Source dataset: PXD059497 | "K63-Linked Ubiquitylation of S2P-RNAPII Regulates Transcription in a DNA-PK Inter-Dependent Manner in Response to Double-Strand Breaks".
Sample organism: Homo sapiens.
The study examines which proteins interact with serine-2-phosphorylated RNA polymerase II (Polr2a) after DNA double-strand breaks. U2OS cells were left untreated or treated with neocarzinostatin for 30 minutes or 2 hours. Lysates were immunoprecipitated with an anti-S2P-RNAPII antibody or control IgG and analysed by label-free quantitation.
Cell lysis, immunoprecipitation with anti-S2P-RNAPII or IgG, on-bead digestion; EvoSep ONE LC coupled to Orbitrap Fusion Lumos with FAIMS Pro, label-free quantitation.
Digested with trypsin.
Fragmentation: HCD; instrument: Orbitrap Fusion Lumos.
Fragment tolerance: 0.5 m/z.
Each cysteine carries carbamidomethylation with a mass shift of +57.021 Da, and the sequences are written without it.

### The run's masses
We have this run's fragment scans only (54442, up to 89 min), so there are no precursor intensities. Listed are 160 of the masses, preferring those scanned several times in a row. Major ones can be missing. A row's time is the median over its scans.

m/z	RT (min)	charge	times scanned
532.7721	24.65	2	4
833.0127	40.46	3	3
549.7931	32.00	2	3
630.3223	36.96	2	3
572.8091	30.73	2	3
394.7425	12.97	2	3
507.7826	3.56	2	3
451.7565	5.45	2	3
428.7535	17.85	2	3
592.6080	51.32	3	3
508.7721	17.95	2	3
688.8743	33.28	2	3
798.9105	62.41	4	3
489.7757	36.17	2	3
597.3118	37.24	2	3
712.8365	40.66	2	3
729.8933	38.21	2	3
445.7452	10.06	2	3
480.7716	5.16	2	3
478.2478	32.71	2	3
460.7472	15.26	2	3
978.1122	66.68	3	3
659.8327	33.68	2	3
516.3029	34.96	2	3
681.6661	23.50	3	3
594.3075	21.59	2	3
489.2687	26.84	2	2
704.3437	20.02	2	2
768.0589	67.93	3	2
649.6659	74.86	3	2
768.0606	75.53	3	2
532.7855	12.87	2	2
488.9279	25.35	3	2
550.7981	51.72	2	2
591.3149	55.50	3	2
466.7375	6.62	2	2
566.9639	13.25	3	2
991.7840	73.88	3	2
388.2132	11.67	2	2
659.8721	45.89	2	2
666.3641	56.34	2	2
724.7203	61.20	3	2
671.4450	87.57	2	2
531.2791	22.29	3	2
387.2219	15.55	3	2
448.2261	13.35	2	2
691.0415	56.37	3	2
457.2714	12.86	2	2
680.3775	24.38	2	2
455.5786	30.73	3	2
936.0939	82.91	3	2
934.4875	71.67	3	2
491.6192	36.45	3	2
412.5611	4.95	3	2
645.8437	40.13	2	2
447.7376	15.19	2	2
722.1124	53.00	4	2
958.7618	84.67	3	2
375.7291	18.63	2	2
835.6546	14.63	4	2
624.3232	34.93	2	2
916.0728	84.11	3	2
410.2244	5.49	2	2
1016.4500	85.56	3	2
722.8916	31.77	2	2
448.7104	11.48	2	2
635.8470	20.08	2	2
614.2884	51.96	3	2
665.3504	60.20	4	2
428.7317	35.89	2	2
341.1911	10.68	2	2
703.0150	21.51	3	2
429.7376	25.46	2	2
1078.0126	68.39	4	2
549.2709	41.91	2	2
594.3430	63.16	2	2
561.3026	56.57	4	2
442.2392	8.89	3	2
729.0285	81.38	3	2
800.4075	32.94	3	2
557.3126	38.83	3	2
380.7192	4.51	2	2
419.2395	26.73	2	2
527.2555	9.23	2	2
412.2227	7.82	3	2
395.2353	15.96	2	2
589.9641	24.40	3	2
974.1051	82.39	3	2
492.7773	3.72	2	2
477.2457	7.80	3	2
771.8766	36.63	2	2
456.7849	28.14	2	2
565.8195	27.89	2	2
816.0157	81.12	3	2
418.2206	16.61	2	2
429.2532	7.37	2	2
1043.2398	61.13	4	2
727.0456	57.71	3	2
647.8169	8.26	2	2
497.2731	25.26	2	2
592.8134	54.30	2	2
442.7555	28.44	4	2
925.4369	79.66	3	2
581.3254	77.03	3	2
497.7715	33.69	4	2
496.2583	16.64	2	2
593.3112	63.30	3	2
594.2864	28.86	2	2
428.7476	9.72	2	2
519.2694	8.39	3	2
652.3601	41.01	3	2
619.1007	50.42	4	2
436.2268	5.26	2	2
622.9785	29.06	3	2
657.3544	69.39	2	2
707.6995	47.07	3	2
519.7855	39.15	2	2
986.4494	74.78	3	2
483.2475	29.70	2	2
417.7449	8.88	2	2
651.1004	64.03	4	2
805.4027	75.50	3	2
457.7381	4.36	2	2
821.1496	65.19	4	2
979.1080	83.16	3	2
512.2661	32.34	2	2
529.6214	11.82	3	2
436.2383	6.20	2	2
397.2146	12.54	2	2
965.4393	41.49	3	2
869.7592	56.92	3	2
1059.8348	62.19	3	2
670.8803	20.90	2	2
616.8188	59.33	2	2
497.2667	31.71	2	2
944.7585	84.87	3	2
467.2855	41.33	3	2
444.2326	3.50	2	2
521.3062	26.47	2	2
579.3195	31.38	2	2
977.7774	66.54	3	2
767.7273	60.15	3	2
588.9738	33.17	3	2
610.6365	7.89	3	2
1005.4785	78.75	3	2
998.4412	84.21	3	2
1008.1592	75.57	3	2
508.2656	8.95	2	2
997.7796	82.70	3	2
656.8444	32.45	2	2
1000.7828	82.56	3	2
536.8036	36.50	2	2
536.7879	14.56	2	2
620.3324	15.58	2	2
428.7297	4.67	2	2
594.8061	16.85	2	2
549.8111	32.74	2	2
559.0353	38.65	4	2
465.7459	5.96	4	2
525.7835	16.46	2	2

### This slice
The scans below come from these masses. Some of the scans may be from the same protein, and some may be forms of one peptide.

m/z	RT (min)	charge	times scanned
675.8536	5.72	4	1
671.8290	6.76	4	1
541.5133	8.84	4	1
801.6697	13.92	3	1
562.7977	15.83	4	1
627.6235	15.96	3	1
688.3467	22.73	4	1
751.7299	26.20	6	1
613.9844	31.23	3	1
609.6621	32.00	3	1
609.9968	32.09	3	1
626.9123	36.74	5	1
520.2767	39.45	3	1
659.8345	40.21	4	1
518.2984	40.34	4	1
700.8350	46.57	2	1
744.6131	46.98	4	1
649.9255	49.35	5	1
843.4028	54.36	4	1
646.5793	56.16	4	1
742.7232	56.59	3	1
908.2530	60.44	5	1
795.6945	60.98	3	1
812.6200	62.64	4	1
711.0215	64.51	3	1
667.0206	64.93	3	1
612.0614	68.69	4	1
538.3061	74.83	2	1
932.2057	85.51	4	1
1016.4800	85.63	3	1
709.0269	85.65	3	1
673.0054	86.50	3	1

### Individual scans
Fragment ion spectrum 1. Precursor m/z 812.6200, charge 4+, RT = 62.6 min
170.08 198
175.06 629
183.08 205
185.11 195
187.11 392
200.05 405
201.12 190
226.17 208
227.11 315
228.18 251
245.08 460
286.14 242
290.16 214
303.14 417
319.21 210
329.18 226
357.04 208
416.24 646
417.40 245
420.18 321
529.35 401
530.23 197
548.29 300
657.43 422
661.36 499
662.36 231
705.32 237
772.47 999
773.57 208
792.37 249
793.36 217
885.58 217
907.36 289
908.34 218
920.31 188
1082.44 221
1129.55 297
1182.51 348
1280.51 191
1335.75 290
Peak identities:
y1 +R: 175.06
y2 +Q: 303.14
y3 +L: 416.24
y4 +I: 529.35
y5 +Q: 657.43
y5(2+): 329.18
y6 +D: 772.47
y7 +I: 885.58
y9 +ED: 1129.55
b4: 420.18
b6 +GA: 548.29
b7 +L: 661.36
b8 +M: 792.37
b9 +D: 907.36
b12 +EED: 1280.51
b13(2+) +E: 705.32
y2-NH3: 286.14
y3+i: 417.40
b7+i: 662.36
y6+i: 773.57
Top hit: KGAYGALMDEEDEGSKFCEEDIDQILQR isolated at M+1
Confidence: 0.99

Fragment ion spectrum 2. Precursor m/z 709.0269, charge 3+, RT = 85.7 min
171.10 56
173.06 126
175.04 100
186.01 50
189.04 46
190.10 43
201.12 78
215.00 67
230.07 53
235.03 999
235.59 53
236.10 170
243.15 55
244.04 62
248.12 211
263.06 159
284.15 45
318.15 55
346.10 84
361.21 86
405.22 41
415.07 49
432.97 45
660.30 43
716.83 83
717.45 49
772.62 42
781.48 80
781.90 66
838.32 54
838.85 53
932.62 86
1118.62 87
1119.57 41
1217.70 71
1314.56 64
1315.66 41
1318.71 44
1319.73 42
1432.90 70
Peak identities:
y2 +TK: 248.12
y3 +L: 361.21
y9: 1118.62
y10 +V: 1217.70
y11 +T: 1318.71
y12 +N: 1432.90
y12(2+): 716.83
y13(2+) +E: 781.48
b2 +DF: 263.06
y2-H2O: 230.07
b3-H2O: 346.10
a2: 235.03
y9+i: 1119.57
y11+i: 1319.73
Top hit: DFTSLENTVEERLTELTK
Confidence: 0.99

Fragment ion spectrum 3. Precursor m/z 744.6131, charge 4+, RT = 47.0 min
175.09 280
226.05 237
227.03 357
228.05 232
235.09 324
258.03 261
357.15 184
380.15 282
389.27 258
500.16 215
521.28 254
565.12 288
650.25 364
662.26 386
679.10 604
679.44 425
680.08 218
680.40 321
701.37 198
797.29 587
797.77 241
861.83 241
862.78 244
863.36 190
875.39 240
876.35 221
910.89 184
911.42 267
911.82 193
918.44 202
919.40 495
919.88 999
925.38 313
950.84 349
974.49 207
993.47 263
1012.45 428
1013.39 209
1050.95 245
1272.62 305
Peak identities:
y1 +R: 175.09
y4 +MQS: 521.28
y5 +E: 650.25
y6 +F: 797.29
y7 +Q: 925.38
y8 +S: 1012.45
y10 +FL: 1272.62
y15(2+): 950.84
y17(2+) +VT: 1050.95
y23(3+): 911.42
b3 +ELH: 380.15
b5 +GQ: 565.12
b6 +N: 679.44
b8 +PV: 875.39
b9 +V: 974.49
b22(3+): 862.78
b2-NH3: 226.05
b6-NH3: 662.26
y8+i: 1013.39
Top hit: ELHGQNPVVTPCNKQFLSQFEMQSR isolated at M+1
Confidence: 0.95

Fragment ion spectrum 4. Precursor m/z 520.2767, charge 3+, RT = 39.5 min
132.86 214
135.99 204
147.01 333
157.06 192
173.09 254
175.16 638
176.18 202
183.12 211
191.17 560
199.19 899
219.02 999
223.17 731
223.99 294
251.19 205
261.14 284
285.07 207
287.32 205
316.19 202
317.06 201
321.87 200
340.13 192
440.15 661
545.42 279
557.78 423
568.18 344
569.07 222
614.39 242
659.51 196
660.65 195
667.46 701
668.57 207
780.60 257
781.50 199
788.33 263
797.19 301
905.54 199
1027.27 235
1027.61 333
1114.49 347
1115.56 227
Peak identities:
y1 +R: 175.16
y3 +HQ: 440.15
y4 +Q: 568.18
y5 +V: 667.46
y6 +L: 780.60
y6(3+): 261.14
y8 +SC: 1027.61
y9 +S: 1114.49
y9(2+): 557.78
y10(2+) +L: 614.39
b2 +AF: 219.02
y1-H2O: 157.06
a2: 191.17
y2-H2O or y4(2+): 285.07
y5+i: 668.57
y9+i: 1115.56
Top hit: AFLLSSCLVQHQR
Confidence: 0.99

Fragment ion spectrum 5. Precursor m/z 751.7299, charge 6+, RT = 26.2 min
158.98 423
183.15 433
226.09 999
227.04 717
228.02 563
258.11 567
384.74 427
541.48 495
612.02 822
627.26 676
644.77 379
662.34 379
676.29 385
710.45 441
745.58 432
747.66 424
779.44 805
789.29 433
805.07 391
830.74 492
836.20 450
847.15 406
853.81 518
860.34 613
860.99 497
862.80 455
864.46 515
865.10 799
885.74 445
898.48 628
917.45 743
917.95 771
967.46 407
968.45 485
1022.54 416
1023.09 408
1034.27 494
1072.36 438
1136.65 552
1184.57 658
Peak identities: no ion series assigned
Top hit: no peptide assigned

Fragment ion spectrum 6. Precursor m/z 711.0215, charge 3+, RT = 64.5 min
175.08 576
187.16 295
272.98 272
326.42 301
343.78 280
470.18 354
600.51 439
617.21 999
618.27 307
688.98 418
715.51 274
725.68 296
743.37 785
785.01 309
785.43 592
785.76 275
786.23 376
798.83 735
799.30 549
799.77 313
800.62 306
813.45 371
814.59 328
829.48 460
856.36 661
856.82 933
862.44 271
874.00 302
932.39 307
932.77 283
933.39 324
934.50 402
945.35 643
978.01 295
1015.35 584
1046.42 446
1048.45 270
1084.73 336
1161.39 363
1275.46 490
Peak identities:
y1 +R: 175.08
y4 +YFD: 600.51
y6 +GQ: 785.43
y7 +C: 945.35
y8 +T: 1046.42
y9 +D: 1161.39
b6: 743.37
b7 +I: 856.36
b9 +LD: 1084.73
y2-NH3: 272.98
a6: 715.51
Top hit: IRLVCTILDTCGQYFDR isolated at M+1
Confidence: 0.99

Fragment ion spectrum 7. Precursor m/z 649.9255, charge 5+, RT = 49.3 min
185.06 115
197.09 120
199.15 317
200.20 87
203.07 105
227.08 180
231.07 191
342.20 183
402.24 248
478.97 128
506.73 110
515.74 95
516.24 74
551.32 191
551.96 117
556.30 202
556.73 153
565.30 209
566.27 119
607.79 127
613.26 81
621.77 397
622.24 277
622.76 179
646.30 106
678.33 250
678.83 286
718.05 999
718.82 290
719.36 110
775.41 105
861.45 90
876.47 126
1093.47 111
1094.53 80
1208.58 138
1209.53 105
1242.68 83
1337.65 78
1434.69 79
Peak identities:
y3 +VRK: 402.24
y5 +ED: 646.30
y6 +E: 775.41
y7 +T: 876.47
y9 +GC: 1093.47
y10 +D: 1208.58
y12 +PE: 1434.69
y12(2+): 718.05
b9(2+): 515.74
b10(2+) +V: 565.30
b11 +L: 1242.68
b11(2+): 621.77
b12(2+) +L: 678.83
y9+i: 1094.53
y10+i: 1209.53
Top hit: KEQSLHYGSVLLITELPEDGCTEEDVRK
Confidence: 0.90

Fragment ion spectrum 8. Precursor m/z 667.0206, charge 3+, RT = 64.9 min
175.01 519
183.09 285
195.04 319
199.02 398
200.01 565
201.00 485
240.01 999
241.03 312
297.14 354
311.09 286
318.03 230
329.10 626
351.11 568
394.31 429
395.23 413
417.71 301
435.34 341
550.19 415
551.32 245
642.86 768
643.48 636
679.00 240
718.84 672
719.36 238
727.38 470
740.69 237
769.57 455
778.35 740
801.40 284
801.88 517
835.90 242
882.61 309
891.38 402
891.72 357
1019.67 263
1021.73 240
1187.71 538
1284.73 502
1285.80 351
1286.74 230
Peak identities:
y1 +R: 175.01
y3 +LF: 435.34
y4 +D: 550.19
y6 +LD: 778.35
y7 +L: 891.38
y8 +K: 1019.67
y10 +PA: 1187.71
y11 +P: 1284.73
y11(2+): 642.86
y14(2+) +QEE: 835.90
b3 +EKA: 329.10
b3-H2O: 311.09
y11+i: 1285.80
Top hit: EKAQEEPPAKLLDDLFR
Confidence: 0.99

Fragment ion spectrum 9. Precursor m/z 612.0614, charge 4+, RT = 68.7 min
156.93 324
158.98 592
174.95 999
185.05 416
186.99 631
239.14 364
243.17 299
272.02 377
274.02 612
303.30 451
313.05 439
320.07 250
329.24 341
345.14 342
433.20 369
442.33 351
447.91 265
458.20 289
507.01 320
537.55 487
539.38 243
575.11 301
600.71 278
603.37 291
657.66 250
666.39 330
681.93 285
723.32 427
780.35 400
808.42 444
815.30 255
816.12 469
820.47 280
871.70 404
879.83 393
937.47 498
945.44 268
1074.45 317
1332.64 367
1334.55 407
Peak identities:
y2 +KR: 303.30
y7: 808.42
y8 +E: 937.47
y9 +H: 1074.45
y11 +EE: 1332.64
y12(2+) +L: 723.32
y13(2+) +L: 780.35
y14(2+) +A: 815.30
y15(2+) +Q: 879.83
b6: 575.11
b2-H2O: 185.05
b5-H2O: 458.20
y1 or a2: 174.95
y17(3+) or y11-H2O(2+): 657.66
Top hit: TTSADVIQALLEEHEATFGEKR
Confidence: 0.99

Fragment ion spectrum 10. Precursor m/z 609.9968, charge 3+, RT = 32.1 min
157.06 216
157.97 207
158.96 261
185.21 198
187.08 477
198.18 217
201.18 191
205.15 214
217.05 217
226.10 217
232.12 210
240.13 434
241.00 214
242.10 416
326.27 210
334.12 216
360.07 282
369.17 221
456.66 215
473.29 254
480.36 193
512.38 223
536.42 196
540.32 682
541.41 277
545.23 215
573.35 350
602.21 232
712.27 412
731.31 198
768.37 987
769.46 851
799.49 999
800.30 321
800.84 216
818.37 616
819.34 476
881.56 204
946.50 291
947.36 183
Peak identities:
y2 +GR: 232.12
y3 +Q: 360.07
y4 +I: 473.29
y5 +E: 602.21
y6 +E: 731.31
y7 +S: 818.37
y8 +Q: 946.50
b3 +RVL: 369.17
b3(2+): 185.21
b5 +GN: 540.32
b7 +LD: 768.37
b8 +L: 881.56
y1-H2O: 157.06
b5+i: 541.41
y8+i: 947.36
Top hit: RVLGNLDLQSEEIQGR isolated at M+1
Confidence: 0.99

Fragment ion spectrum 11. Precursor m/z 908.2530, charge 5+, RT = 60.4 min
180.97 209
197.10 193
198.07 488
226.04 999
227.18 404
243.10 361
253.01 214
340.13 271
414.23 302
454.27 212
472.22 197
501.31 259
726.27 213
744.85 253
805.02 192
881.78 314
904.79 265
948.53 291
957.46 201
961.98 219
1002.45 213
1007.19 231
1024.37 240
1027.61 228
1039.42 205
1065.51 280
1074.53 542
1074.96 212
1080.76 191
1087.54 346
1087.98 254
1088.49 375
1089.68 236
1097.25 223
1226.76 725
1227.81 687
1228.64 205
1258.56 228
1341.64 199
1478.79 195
Peak identities:
y4: 414.23
y5 +S: 501.31
y11: 1226.76
y12 +D: 1341.64
y13 +H: 1478.79
y19(2+): 1087.54
y22(2+) +IDL: 1258.56
y23(3+) +K: 881.78
y29(3+): 1097.25
b2 +QN: 243.10
b3 +P: 340.13
b2-NH3: 226.04
precursor-H2O(5+): 904.79
y11+i: 1227.81
Top hit: QNPQNIGDHMLTCSLSPKIDLPEVQIEHDPELEKESPGLK isolated at M+1
Confidence: 0.80

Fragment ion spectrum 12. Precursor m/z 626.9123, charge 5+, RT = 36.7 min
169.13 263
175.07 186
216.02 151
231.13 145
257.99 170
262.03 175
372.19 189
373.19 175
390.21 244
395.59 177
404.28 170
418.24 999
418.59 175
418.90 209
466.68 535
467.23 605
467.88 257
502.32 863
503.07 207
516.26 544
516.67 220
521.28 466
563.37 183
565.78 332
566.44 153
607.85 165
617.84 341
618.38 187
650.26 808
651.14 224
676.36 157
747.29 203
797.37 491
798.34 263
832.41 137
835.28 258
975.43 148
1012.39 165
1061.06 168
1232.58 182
Peak identities:
y1 +R: 175.07
y2 +S: 262.03
y3 +Q: 390.21
y4 +M: 521.28
y5 +E: 650.26
y6 +F: 797.37
y8 +SQ: 1012.39
y9(2+) +L: 563.37
b7: 835.28
b7(2+): 418.24
b8(2+) +P: 467.23
b9(2+) +V: 516.26
b10(2+) +V: 565.78
y3-H2O: 372.19
b21-NH3(2+) or b21-H2O(2+): 1232.58
y5+i: 651.14
y6+i: 798.34
Top hit: RELHGQNPVVTPCNKQFLSQFEMQSR
Confidence: 0.90

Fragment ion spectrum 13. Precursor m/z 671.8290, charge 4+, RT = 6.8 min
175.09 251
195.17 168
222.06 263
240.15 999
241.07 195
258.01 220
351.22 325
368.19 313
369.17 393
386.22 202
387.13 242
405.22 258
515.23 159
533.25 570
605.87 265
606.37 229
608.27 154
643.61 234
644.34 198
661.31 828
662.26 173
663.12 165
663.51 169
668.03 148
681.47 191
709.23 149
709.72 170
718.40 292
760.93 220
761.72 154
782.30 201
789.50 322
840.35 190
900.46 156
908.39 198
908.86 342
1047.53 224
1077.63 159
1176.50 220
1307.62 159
Peak identities:
y1 +R: 175.09
y3 +TE: 405.22
y4 +Q: 533.25
y5 +Q: 661.31
y6 +K: 789.50
y8 +EE: 1047.53
y9 +E: 1176.50
y10 +M: 1307.62
y12(2+) +KQ: 782.30
y13(2+) +D: 840.35
y14(2+) +H: 908.86
y15(3+) +L: 643.61
b3 +EKE: 387.13
b4 +Q: 515.23
y7-H2O: 900.46
b2-H2O: 240.15
b3-H2O: 369.17
b2 or b4(2+): 258.01
b18(3+) or y18-H2O(3+): 760.93
y5+i: 662.26
Top hit: EKEQQLLHDKQMEEEKQQTER
Confidence: 0.99

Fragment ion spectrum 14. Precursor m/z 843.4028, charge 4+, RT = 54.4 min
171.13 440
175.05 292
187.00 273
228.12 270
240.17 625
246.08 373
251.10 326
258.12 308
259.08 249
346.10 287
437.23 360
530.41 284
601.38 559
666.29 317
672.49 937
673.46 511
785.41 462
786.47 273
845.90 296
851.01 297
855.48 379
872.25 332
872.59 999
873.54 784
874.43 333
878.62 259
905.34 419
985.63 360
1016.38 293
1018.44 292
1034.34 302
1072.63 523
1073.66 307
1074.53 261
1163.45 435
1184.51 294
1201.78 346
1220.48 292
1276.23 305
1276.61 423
Peak identities:
y1 +R: 175.05
y4 +IKN: 530.41
y5 +A: 601.38
y6 +A: 672.49
y7 +L: 785.41
y8 +S: 872.59
y9 +I: 985.63
y10 +S: 1072.63
y11 +E: 1201.78
y22(3+): 851.01
b2 +GL: 171.13
b3 +S: 258.12
b3-H2O: 240.17
b21-H2O(2+): 1184.51
y6+i: 673.46
y7+i: 786.47
y10+i: 1073.66
Top hit: GLSASYLEPDRYDEEEEGEESISLAAIKNR
Confidence: 0.90

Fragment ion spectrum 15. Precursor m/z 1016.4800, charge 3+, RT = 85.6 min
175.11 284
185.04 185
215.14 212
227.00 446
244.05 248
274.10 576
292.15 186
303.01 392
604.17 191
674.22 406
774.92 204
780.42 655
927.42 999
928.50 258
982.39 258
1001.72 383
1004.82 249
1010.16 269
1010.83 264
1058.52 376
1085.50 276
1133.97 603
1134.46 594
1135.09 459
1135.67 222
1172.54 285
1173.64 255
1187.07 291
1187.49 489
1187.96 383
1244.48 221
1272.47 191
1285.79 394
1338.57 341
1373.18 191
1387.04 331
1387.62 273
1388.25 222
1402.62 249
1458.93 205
Peak identities:
y1 +R: 175.11
y2 +V: 274.10
y6: 780.42
y8 +SD: 982.39
y20(2+): 1187.49
y21(2+) +D: 1244.48
y23(2+) +EW: 1402.62
b2 +SR: 244.05
b5 +EWD: 674.22
b19(2+): 1133.97
b21(2+) +IY: 1272.47
b23(2+) +TE: 1387.04
precursor-H2O(3+): 1010.16
Top hit: SREWDMEALRSTLQTMESDIYTEVR isolated at M+1
Confidence: 0.90

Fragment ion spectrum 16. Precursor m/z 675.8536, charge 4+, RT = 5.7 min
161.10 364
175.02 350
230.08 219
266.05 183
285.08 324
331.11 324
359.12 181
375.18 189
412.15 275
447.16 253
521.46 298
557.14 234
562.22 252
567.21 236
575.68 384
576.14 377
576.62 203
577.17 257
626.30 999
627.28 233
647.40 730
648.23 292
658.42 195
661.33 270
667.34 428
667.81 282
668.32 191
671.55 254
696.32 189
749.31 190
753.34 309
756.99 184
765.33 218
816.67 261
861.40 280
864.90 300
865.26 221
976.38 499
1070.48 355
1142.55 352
Peak identities:
y1 +R: 175.02
y3 +SI: 375.18
y5(2+) +GH: 285.08
y6 +G: 626.30
y11: 1142.55
y15(2+): 765.33
y17(2+) +PT: 864.90
b6: 562.22
b11: 1070.48
a2: 161.10
precursor-H2O(4+): 671.55
y6+i: 627.28
Top hit: TSSGTKPSVKPTSATKSDSNLGGHSIR
Confidence: 0.90

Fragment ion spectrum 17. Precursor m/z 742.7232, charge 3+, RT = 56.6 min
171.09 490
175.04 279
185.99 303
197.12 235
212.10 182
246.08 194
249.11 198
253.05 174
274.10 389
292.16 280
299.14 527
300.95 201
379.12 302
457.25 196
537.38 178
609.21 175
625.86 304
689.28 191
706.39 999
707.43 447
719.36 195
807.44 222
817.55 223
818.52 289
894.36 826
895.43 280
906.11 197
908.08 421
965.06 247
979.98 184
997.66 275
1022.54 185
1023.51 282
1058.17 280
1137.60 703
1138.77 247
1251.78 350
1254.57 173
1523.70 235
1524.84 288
Peak identities:
y1 +R: 175.04
y2 +V: 274.10
y5 +YTA: 609.21
y6 +P: 706.39
y7 +T: 807.44
y8 +S: 894.36
y9 +K: 1022.54
y10 +D: 1137.60
y11(2+) +L: 625.86
y12(2+) +W: 719.36
y13 +S: 1523.70
y15(2+) +YQ: 908.08
b2 +LG: 171.09
b3 +Q: 299.14
y6-NH3: 689.28
y14-H2O(2+): 817.55
y6+i: 707.43
y8+i: 895.43
y10+i: 1138.77
Top hit: LGQIYQSWLDKSTPYTAVR
Confidence: 0.99

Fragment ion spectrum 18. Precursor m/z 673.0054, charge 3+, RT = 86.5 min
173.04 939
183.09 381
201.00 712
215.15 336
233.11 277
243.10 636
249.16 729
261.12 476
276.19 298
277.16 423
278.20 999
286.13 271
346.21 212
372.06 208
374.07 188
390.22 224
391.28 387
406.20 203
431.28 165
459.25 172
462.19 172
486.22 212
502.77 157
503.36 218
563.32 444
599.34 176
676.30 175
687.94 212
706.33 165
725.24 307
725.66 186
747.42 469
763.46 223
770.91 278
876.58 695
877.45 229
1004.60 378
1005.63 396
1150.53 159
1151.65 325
Peak identities:
y2 +MK: 278.20
y3 +I: 391.28
y4 +A: 462.19
y5 +T: 563.32
y6 +I: 676.30
y7 +A: 747.42
y8 +E: 876.58
y9 +K: 1004.60
y9(2+): 502.77
y10 +F: 1151.65
y12(2+) +ME: 706.33
y13(2+) +E: 770.91
b2 +EA: 201.00
y2-NH3: 261.12
b2-H2O: 183.09
b3-H2O: 346.21
b4-H2O: 459.25
a2: 173.04
y8+i: 877.45
Top hit: EAYLEMEFKEAITAIMK
Confidence: 0.99

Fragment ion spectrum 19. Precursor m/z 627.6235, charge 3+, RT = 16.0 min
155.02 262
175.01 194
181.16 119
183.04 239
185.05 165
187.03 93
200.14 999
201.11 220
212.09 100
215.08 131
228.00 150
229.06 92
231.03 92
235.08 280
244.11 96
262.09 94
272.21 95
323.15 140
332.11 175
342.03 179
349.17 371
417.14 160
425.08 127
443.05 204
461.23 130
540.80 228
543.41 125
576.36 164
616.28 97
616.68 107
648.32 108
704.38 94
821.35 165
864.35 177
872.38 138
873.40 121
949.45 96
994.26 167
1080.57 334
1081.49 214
Peak identities:
y2 +DK: 262.09
y3 +S: 349.17
y5 +QV: 576.36
y6 +K: 704.38
y7 +C: 864.35
y9 +SE: 1080.57
y9(2+): 540.80
b2 +NL: 228.00
y2-H2O: 244.11
a2: 200.14
y3-NH3 or y8(3+): 332.11
y9+i: 1081.49
Top hit: NLEDDTLSECKQVSDK
Confidence: 0.90

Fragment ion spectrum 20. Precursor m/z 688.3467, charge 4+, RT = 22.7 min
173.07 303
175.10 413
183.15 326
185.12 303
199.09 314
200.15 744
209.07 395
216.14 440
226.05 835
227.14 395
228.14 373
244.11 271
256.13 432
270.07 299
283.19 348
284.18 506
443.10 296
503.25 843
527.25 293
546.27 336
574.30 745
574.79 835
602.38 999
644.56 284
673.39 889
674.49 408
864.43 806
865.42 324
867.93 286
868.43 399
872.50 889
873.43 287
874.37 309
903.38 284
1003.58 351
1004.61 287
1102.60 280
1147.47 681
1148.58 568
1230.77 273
Peak identities:
y1 +R: 175.10
y4 +SLQ: 503.25
y5 +V: 602.38
y6 +A: 673.39
y9 +SDK: 1003.58
y10 +V: 1102.60
y11 +Q: 1230.77
y15(2+): 868.43
b2 +SK: 216.14
b8: 903.38
b15(2+): 874.37
b2-NH3: 199.09
b4 or b8-H2O(2+): 443.10
y6+i: 674.49
y9+i: 1004.61
Top hit: SKNLEDDTLSECKQVSDKAVSLQR
Confidence: 0.99

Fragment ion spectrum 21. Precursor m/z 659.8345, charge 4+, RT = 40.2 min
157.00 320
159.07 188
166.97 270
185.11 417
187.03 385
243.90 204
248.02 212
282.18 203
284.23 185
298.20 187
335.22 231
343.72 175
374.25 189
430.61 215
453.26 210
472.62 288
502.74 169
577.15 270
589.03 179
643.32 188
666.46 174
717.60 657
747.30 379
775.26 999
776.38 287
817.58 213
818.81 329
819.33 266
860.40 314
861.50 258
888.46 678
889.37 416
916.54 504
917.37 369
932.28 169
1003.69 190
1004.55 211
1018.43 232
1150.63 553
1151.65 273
Peak identities:
y2 +TK: 248.02
y7: 819.33
y8 +P: 916.54
y9 +S: 1003.69
y10 +F: 1150.63
y13(2+) +PSV: 717.60
y15(2+) +SD: 818.81
b9: 888.46
b16(2+): 817.58
b8 or y14(2+): 775.26
b9+i: 889.37
y8+i: 917.37
y10+i: 1151.65
Top hit: SGSDRNSAILSDPSVFSPLNKSETK
Confidence: 0.90

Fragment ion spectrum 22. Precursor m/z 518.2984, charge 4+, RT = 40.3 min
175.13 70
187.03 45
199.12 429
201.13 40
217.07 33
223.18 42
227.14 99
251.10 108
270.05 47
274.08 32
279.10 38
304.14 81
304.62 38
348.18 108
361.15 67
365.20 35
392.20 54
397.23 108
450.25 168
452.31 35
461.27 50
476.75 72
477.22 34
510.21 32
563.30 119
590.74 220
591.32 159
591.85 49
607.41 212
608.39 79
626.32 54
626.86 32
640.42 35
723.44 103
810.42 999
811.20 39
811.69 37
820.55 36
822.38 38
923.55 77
Peak identities:
y3 +HLK: 397.23
y3(2+): 199.12
y4 +L: 510.21
y5 +P: 607.41
y5(2+): 304.14
b3 +SGE: 274.08
b4 +S: 361.15
b9(2+): 476.75
b11(2+) +LD: 590.74
b12(2+) +V: 640.42
b14-H2O(2+): 723.44
y5+i: 608.39
Top hit: SGESVKVHQLDVAIPLHLK
Confidence: 0.90

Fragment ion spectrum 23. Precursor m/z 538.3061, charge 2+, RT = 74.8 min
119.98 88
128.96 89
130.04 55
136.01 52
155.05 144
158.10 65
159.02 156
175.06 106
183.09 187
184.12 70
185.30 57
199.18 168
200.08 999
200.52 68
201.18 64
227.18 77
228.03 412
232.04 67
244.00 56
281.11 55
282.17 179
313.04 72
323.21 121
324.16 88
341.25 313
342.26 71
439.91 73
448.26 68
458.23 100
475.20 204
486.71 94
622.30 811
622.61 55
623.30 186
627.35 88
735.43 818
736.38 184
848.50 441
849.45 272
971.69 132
Peak identities:
y1 +R: 175.06
y2 +G: 232.04
y4 +GW: 475.20
y5 +F: 622.30
y6 +I: 735.43
y7 +L: 848.50
b2 +NL: 228.03
b3 +L: 341.25
y1-NH3: 158.10
y4-NH3: 458.23
b3-H2O: 323.21
a2: 200.08
immonium F: 119.98
immonium W: 159.02
y6+i: 736.38
y7+i: 849.45
Top hit: NLLIFGWGR
Confidence: 0.99

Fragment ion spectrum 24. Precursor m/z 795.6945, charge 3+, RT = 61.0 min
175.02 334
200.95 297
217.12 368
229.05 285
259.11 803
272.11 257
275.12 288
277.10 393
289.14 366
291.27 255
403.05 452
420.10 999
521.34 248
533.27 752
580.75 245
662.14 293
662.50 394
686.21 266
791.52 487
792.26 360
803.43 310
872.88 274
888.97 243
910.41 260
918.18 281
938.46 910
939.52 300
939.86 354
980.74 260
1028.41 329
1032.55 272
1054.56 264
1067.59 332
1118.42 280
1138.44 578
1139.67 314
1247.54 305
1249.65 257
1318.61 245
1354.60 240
Peak identities:
y1 +R: 175.02
y2 +N: 289.14
y3 +M: 420.10
y4 +I: 533.27
y5 +E: 662.50
y6 +E: 791.52
y7 +F: 938.46
y8 +E: 1067.59
y9 +A: 1138.44
y11 +SE: 1354.60
b2 +EM(ox): 277.10
b10: 1118.42
b11 +E: 1247.54
b12 +A: 1318.61
y2-NH3: 272.11
b16-H2O(2+) or b8: 918.18
y7+i: 939.52
Top hit: EM(ox)DTARTPLSEAEFEEIMNR
Confidence: 0.99

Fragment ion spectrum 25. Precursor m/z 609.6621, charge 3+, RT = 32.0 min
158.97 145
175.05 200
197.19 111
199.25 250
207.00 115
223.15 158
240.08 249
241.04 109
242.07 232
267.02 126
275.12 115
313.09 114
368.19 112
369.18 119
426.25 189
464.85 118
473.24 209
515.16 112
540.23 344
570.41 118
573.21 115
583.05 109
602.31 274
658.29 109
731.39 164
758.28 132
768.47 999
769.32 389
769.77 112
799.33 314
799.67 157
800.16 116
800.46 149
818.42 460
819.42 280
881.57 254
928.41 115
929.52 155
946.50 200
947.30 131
Peak identities:
y1 +R: 175.05
y4 +IQG: 473.24
y5 +E: 602.31
y6 +E: 731.39
y7 +S: 818.42
y8 +Q: 946.50
b3 +RVL: 369.18
b4 +G: 426.25
b5 +N: 540.23
b7 +LD: 768.47
b8 +L: 881.57
y8-H2O: 928.41
y8-H2O(2+): 464.85
b7+i: 769.32
y7+i: 819.42
Top hit: RVLGNLDLQSEEIQGR
Confidence: 0.99

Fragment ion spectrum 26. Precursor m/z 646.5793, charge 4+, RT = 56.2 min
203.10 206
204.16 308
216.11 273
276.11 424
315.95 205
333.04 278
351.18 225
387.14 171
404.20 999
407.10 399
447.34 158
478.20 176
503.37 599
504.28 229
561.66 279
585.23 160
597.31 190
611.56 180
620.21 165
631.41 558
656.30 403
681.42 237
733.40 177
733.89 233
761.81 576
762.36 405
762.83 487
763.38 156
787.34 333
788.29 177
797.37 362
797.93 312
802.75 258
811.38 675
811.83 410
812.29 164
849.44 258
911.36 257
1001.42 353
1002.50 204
Peak identities:
y4: 404.20
y4(2+): 203.10
y5 +V: 503.37
y6 +Q: 631.41
y7 +M: 762.36
y8 +S: 849.44
b2 +SQ: 216.11
b11(2+): 611.56
b14(2+) +EDG: 761.81
b15(2+) +V: 811.38
y4-NH3: 387.14
b13(2+) or y20(3+): 733.40
b17(2+) or y17-H2O(2+): 911.36
y5+i: 504.28
Top hit: SQGLDSRLQHVEDGVLSMQVASAR
Confidence: 0.99

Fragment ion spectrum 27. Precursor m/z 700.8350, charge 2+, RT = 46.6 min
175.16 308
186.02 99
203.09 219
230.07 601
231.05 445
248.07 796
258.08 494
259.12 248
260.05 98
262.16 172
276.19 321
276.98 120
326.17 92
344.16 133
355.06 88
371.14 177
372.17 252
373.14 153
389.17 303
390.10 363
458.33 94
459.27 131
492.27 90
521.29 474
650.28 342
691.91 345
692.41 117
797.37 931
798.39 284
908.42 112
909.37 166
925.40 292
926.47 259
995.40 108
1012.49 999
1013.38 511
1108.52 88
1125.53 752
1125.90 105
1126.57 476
Compared with scan 12, the neutral mass is about 1729.87 Da lighter. The peaks in common include scan 12's y1, y2, y3, y4, y5, y6 and y8.
Peak identities:
y1 +R: 175.16
y2 +S: 262.16
y3 +Q: 390.10
y4 +M: 521.29
y5 +E: 650.28
y6 +F: 797.37
y7 +Q: 925.40
y8 +S: 1012.49
y9 +L: 1125.53
b2 +QF: 276.19
b3 +L: 389.17
y7-NH3: 908.42
y8-NH3: 995.40
y9-NH3: 1108.52
b2-H2O: 258.08
b3-H2O: 371.14
b4-H2O: 458.33
b4-NH3: 459.27
a2: 248.07
b3-NH3 or y3-H2O: 372.17
precursor-H2O(2+): 691.91
y6+i: 798.39
y8+i: 1013.38
Top hit: QFLSQFEMQSR
Confidence: 0.99

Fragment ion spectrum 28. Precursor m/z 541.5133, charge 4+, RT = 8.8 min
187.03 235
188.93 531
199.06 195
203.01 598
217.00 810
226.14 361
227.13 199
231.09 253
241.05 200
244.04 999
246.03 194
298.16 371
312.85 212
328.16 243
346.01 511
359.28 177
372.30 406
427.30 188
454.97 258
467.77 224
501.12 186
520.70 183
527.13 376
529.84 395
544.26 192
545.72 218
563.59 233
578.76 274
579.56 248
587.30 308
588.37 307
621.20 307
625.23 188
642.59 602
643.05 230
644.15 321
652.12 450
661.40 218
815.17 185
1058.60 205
Peak identities:
y2 +PK: 244.04
y3 +K: 372.30
y6 +AAK: 642.59
y10: 1058.60
y10(2+): 529.84
y11(2+) +N(deam): 587.30
y12(2+) +E: 652.12
b2 +SE: 217.00
b6: 661.40
y2-H2O: 226.14
b2-H2O: 199.06
b3-H2O: 298.16
b10-H2O(2+): 544.26
a2: 188.93
y12-H2O(2+) or b6-H2O: 643.05
Top hit: SEVSEEVTEN(deam)GTEEAAKKPK
Confidence: 0.98

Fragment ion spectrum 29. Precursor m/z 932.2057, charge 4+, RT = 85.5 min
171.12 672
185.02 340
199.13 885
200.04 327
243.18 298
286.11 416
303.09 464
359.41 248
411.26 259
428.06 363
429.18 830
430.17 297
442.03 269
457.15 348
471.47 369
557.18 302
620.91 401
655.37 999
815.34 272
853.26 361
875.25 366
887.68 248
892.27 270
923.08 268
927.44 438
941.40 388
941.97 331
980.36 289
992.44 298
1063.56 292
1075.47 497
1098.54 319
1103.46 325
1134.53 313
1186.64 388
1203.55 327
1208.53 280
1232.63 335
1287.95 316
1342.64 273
Peak identities:
y4: 429.18
y6 +PE: 655.37
y7 +C: 815.34
y9 +IF: 1075.47
b2 +VV: 199.13
b16(2+): 875.25
y4-H2O: 411.26
a2: 171.12
y4+i: 430.17
Top hit: VVGELGDIYDDQGHIHLNIEADFVIFCPEPGQK isolated at M+1
Confidence: 0.90

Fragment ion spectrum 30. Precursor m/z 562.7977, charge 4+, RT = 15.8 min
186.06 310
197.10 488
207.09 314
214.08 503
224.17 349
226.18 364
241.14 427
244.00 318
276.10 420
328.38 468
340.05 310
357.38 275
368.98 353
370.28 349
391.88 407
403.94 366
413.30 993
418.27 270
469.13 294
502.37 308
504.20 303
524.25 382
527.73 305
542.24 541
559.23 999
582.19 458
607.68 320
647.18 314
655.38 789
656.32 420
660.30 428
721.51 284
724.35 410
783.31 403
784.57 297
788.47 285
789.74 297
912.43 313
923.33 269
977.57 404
Peak identities:
y2 +TR: 276.10
y3 +H: 413.30
y4 +E: 542.24
y5 +L: 655.38
y6 +Q: 783.31
y7 +E: 912.43
b3 +QLD: 357.38
b5 +KP: 582.19
b14-H2O(2+): 788.47
a2: 214.08
y5+i: 656.32
Top hit: QLDKPDKGLNVQEQLEHTR
Confidence: 0.99

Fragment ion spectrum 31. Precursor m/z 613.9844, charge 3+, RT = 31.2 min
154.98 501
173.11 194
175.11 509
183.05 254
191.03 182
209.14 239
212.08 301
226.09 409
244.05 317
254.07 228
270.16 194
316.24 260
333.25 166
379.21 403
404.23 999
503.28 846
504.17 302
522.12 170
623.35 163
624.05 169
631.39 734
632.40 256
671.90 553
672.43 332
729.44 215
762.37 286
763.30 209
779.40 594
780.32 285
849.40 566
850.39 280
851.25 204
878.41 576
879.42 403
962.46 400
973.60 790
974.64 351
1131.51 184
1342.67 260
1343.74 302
Against scan 26, this peptide measures about 743.36 Da lighter. The peaks in common include scan 26's y4, y5, y6, y7 and y8.
Peak identities:
y1 +R: 175.11
y3 +SA: 333.25
y4 +A: 404.23
y5 +V: 503.28
y6 +Q: 631.39
y7 +M: 762.37
y8 +S: 849.40
y9 +L: 962.46
b3 +LQH: 379.21
b7: 779.40
b8 +V: 878.41
y6(2+) or y3-NH3: 316.24
y5+i: 504.17
y6+i: 632.40
b7+i: 780.32
y8+i: 850.39
b8+i: 879.42
Top hit: LQHVEDGVLSMQVASAR
Confidence: 0.99

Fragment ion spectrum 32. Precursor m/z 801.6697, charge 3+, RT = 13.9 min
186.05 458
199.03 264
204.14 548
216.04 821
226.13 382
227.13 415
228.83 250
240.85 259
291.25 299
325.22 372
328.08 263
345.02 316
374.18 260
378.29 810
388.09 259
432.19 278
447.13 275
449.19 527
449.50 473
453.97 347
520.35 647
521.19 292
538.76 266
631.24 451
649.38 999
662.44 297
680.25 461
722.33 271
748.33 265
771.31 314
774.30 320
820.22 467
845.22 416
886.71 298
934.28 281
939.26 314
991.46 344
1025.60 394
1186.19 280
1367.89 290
Peak identities:
y2 +GK: 204.14
y3 +S: 291.25
y4 +S: 378.29
y5 +A: 449.19
y6 +A: 520.35
y7 +E: 649.38
y7(2+): 325.22
y8 +V: 748.33
y10 +EN: 991.46
b2 +SK: 216.04
b6: 680.25
b13(2+): 771.31
y2-H2O: 186.05
b2-NH3: 199.03
b6-H2O: 662.44
y5-NH3 or y9(2+): 432.19
y6+i: 521.19
Top hit: SKFDSDEEEEDTENVEAASSGK
Confidence: 0.99

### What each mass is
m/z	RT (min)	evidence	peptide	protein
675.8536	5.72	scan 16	TSSGTKPSVKPTSATKSDSNLGGHSIR	ZNF638
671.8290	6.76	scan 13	EKEQQLLHDKQMEEEKQQTER	PNISR
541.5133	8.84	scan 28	SEVSEEVTEN(deam)GTEEAAKKPK	POLR1F
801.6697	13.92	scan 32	SKFDSDEEEEDTENVEAASSGK	PNISR
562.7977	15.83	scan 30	QLDKPDKGLNVQEQLEHTR	CHD2
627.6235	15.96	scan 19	NLEDDTLSECKQVSDK	ZNF638
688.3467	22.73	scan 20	SKNLEDDTLSECKQVSDKAVSLQR	ZNF638
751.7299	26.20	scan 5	not assigned	-
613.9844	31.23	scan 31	LQHVEDGVLSMQVASAR	CKAP4
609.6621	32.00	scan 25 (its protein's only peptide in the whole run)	RVLGNLDLQSEEIQGR	KDM6B (rests on one peptide)
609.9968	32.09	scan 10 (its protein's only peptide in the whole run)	RVLGNLDLQSEEIQGR isolated at M+1	KDM6B (rests on one peptide)
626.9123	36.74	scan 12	RELHGQNPVVTPCNKQFLSQFEMQSR	CPSF6
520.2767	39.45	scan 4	AFLLSSCLVQHQR	ZSCAN31
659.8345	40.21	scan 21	SGSDRNSAILSDPSVFSPLNKSETK	KMT2A
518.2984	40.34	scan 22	SGESVKVHQLDVAIPLHLK	UPF2
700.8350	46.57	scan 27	QFLSQFEMQSR	CPSF6
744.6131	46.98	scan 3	ELHGQNPVVTPCNKQFLSQFEMQSR isolated at M+1	CPSF6
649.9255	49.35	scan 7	KEQSLHYGSVLLITELPEDGCTEEDVRK	ZNF638
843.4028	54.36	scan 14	GLSASYLEPDRYDEEEEGEESISLAAIKNR	LEO1
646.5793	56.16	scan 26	SQGLDSRLQHVEDGVLSMQVASAR	CKAP4
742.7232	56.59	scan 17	LGQIYQSWLDKSTPYTAVR	RER1
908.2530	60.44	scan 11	QNPQNIGDHMLTCSLSPKIDLPEVQIEHDPELEKESPGLK isolated at M+1 (uncertain)	ZNF638, if the peptide is right
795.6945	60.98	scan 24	EM(ox)DTARTPLSEAEFEEIMNR	CPSF6
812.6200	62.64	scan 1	KGAYGALMDEEDEGSKFCEEDIDQILQR isolated at M+1	CHD6
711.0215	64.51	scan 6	IRLVCTILDTCGQYFDR isolated at M+1	UPF2
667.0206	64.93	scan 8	EKAQEEPPAKLLDDLFR	ACIN1
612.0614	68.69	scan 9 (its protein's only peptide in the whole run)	TTSADVIQALLEEHEATFGEKR	RASSF9 (rests on one peptide)
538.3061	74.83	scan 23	NLLIFGWGR	CHD6
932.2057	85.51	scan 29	VVGELGDIYDDQGHIHLNIEADFVIFCPEPGQK isolated at M+1	POLR1F
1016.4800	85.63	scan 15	SREWDMEALRSTLQTMESDIYTEVR isolated at M+1	CKAP4
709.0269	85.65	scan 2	DFTSLENTVEERLTELTK	CKAP4
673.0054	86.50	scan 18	EAYLEMEFKEAITAIMK	ZNF638

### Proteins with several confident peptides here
- Scans 1 and 23: 2 peptides of Chromodomain-helicase-DNA-binding protein 6 (CHD6, Q8TD26). These scans cover residues 958-985 and 1103-1111 of its 2715 residues.
- Scans 2, 15, 26 and 31: 4 peptides of Cytoskeleton-associated protein 4 (CKAP4, Q07065). These scans cover residues 229-246, 302-326 and 406-429 of its 602 residues.
- Scans 3, 12, 24 and 27: 4 peptides of Cleavage and polyadenylation specificity factor subunit 6 (CPSF6, Q16630). These scans cover residues 147-172 and 401-420 of its 551 residues.
- Scans 6 and 22: 2 peptides of Regulator of nonsense transcripts 2 (UPF2, Q9HAU5). These scans cover residues 919-935 and 1129-1147 of its 1272 residues.
- Scans 7, 16, 18, 19 and 20: 5 peptides of Zinc finger protein 638 (ZNF638, Q14966). These scans cover residues 612-638, 641-664, 668-695 and 714-730 of its 1978 residues. Scan 11 may belong here too.
- Scans 13 and 32: 2 peptides of Arginine/serine-rich protein PNISR (PNISR, Q8TF01). These scans cover residues 286-307 and 430-450 of its 805 residues.
- Scans 28 and 29: 2 peptides of DNA-directed RNA polymerase I subunit RPA43 (POLR1F, Q3B726). These scans cover residues 98-130 and 208-227 of its 338 residues.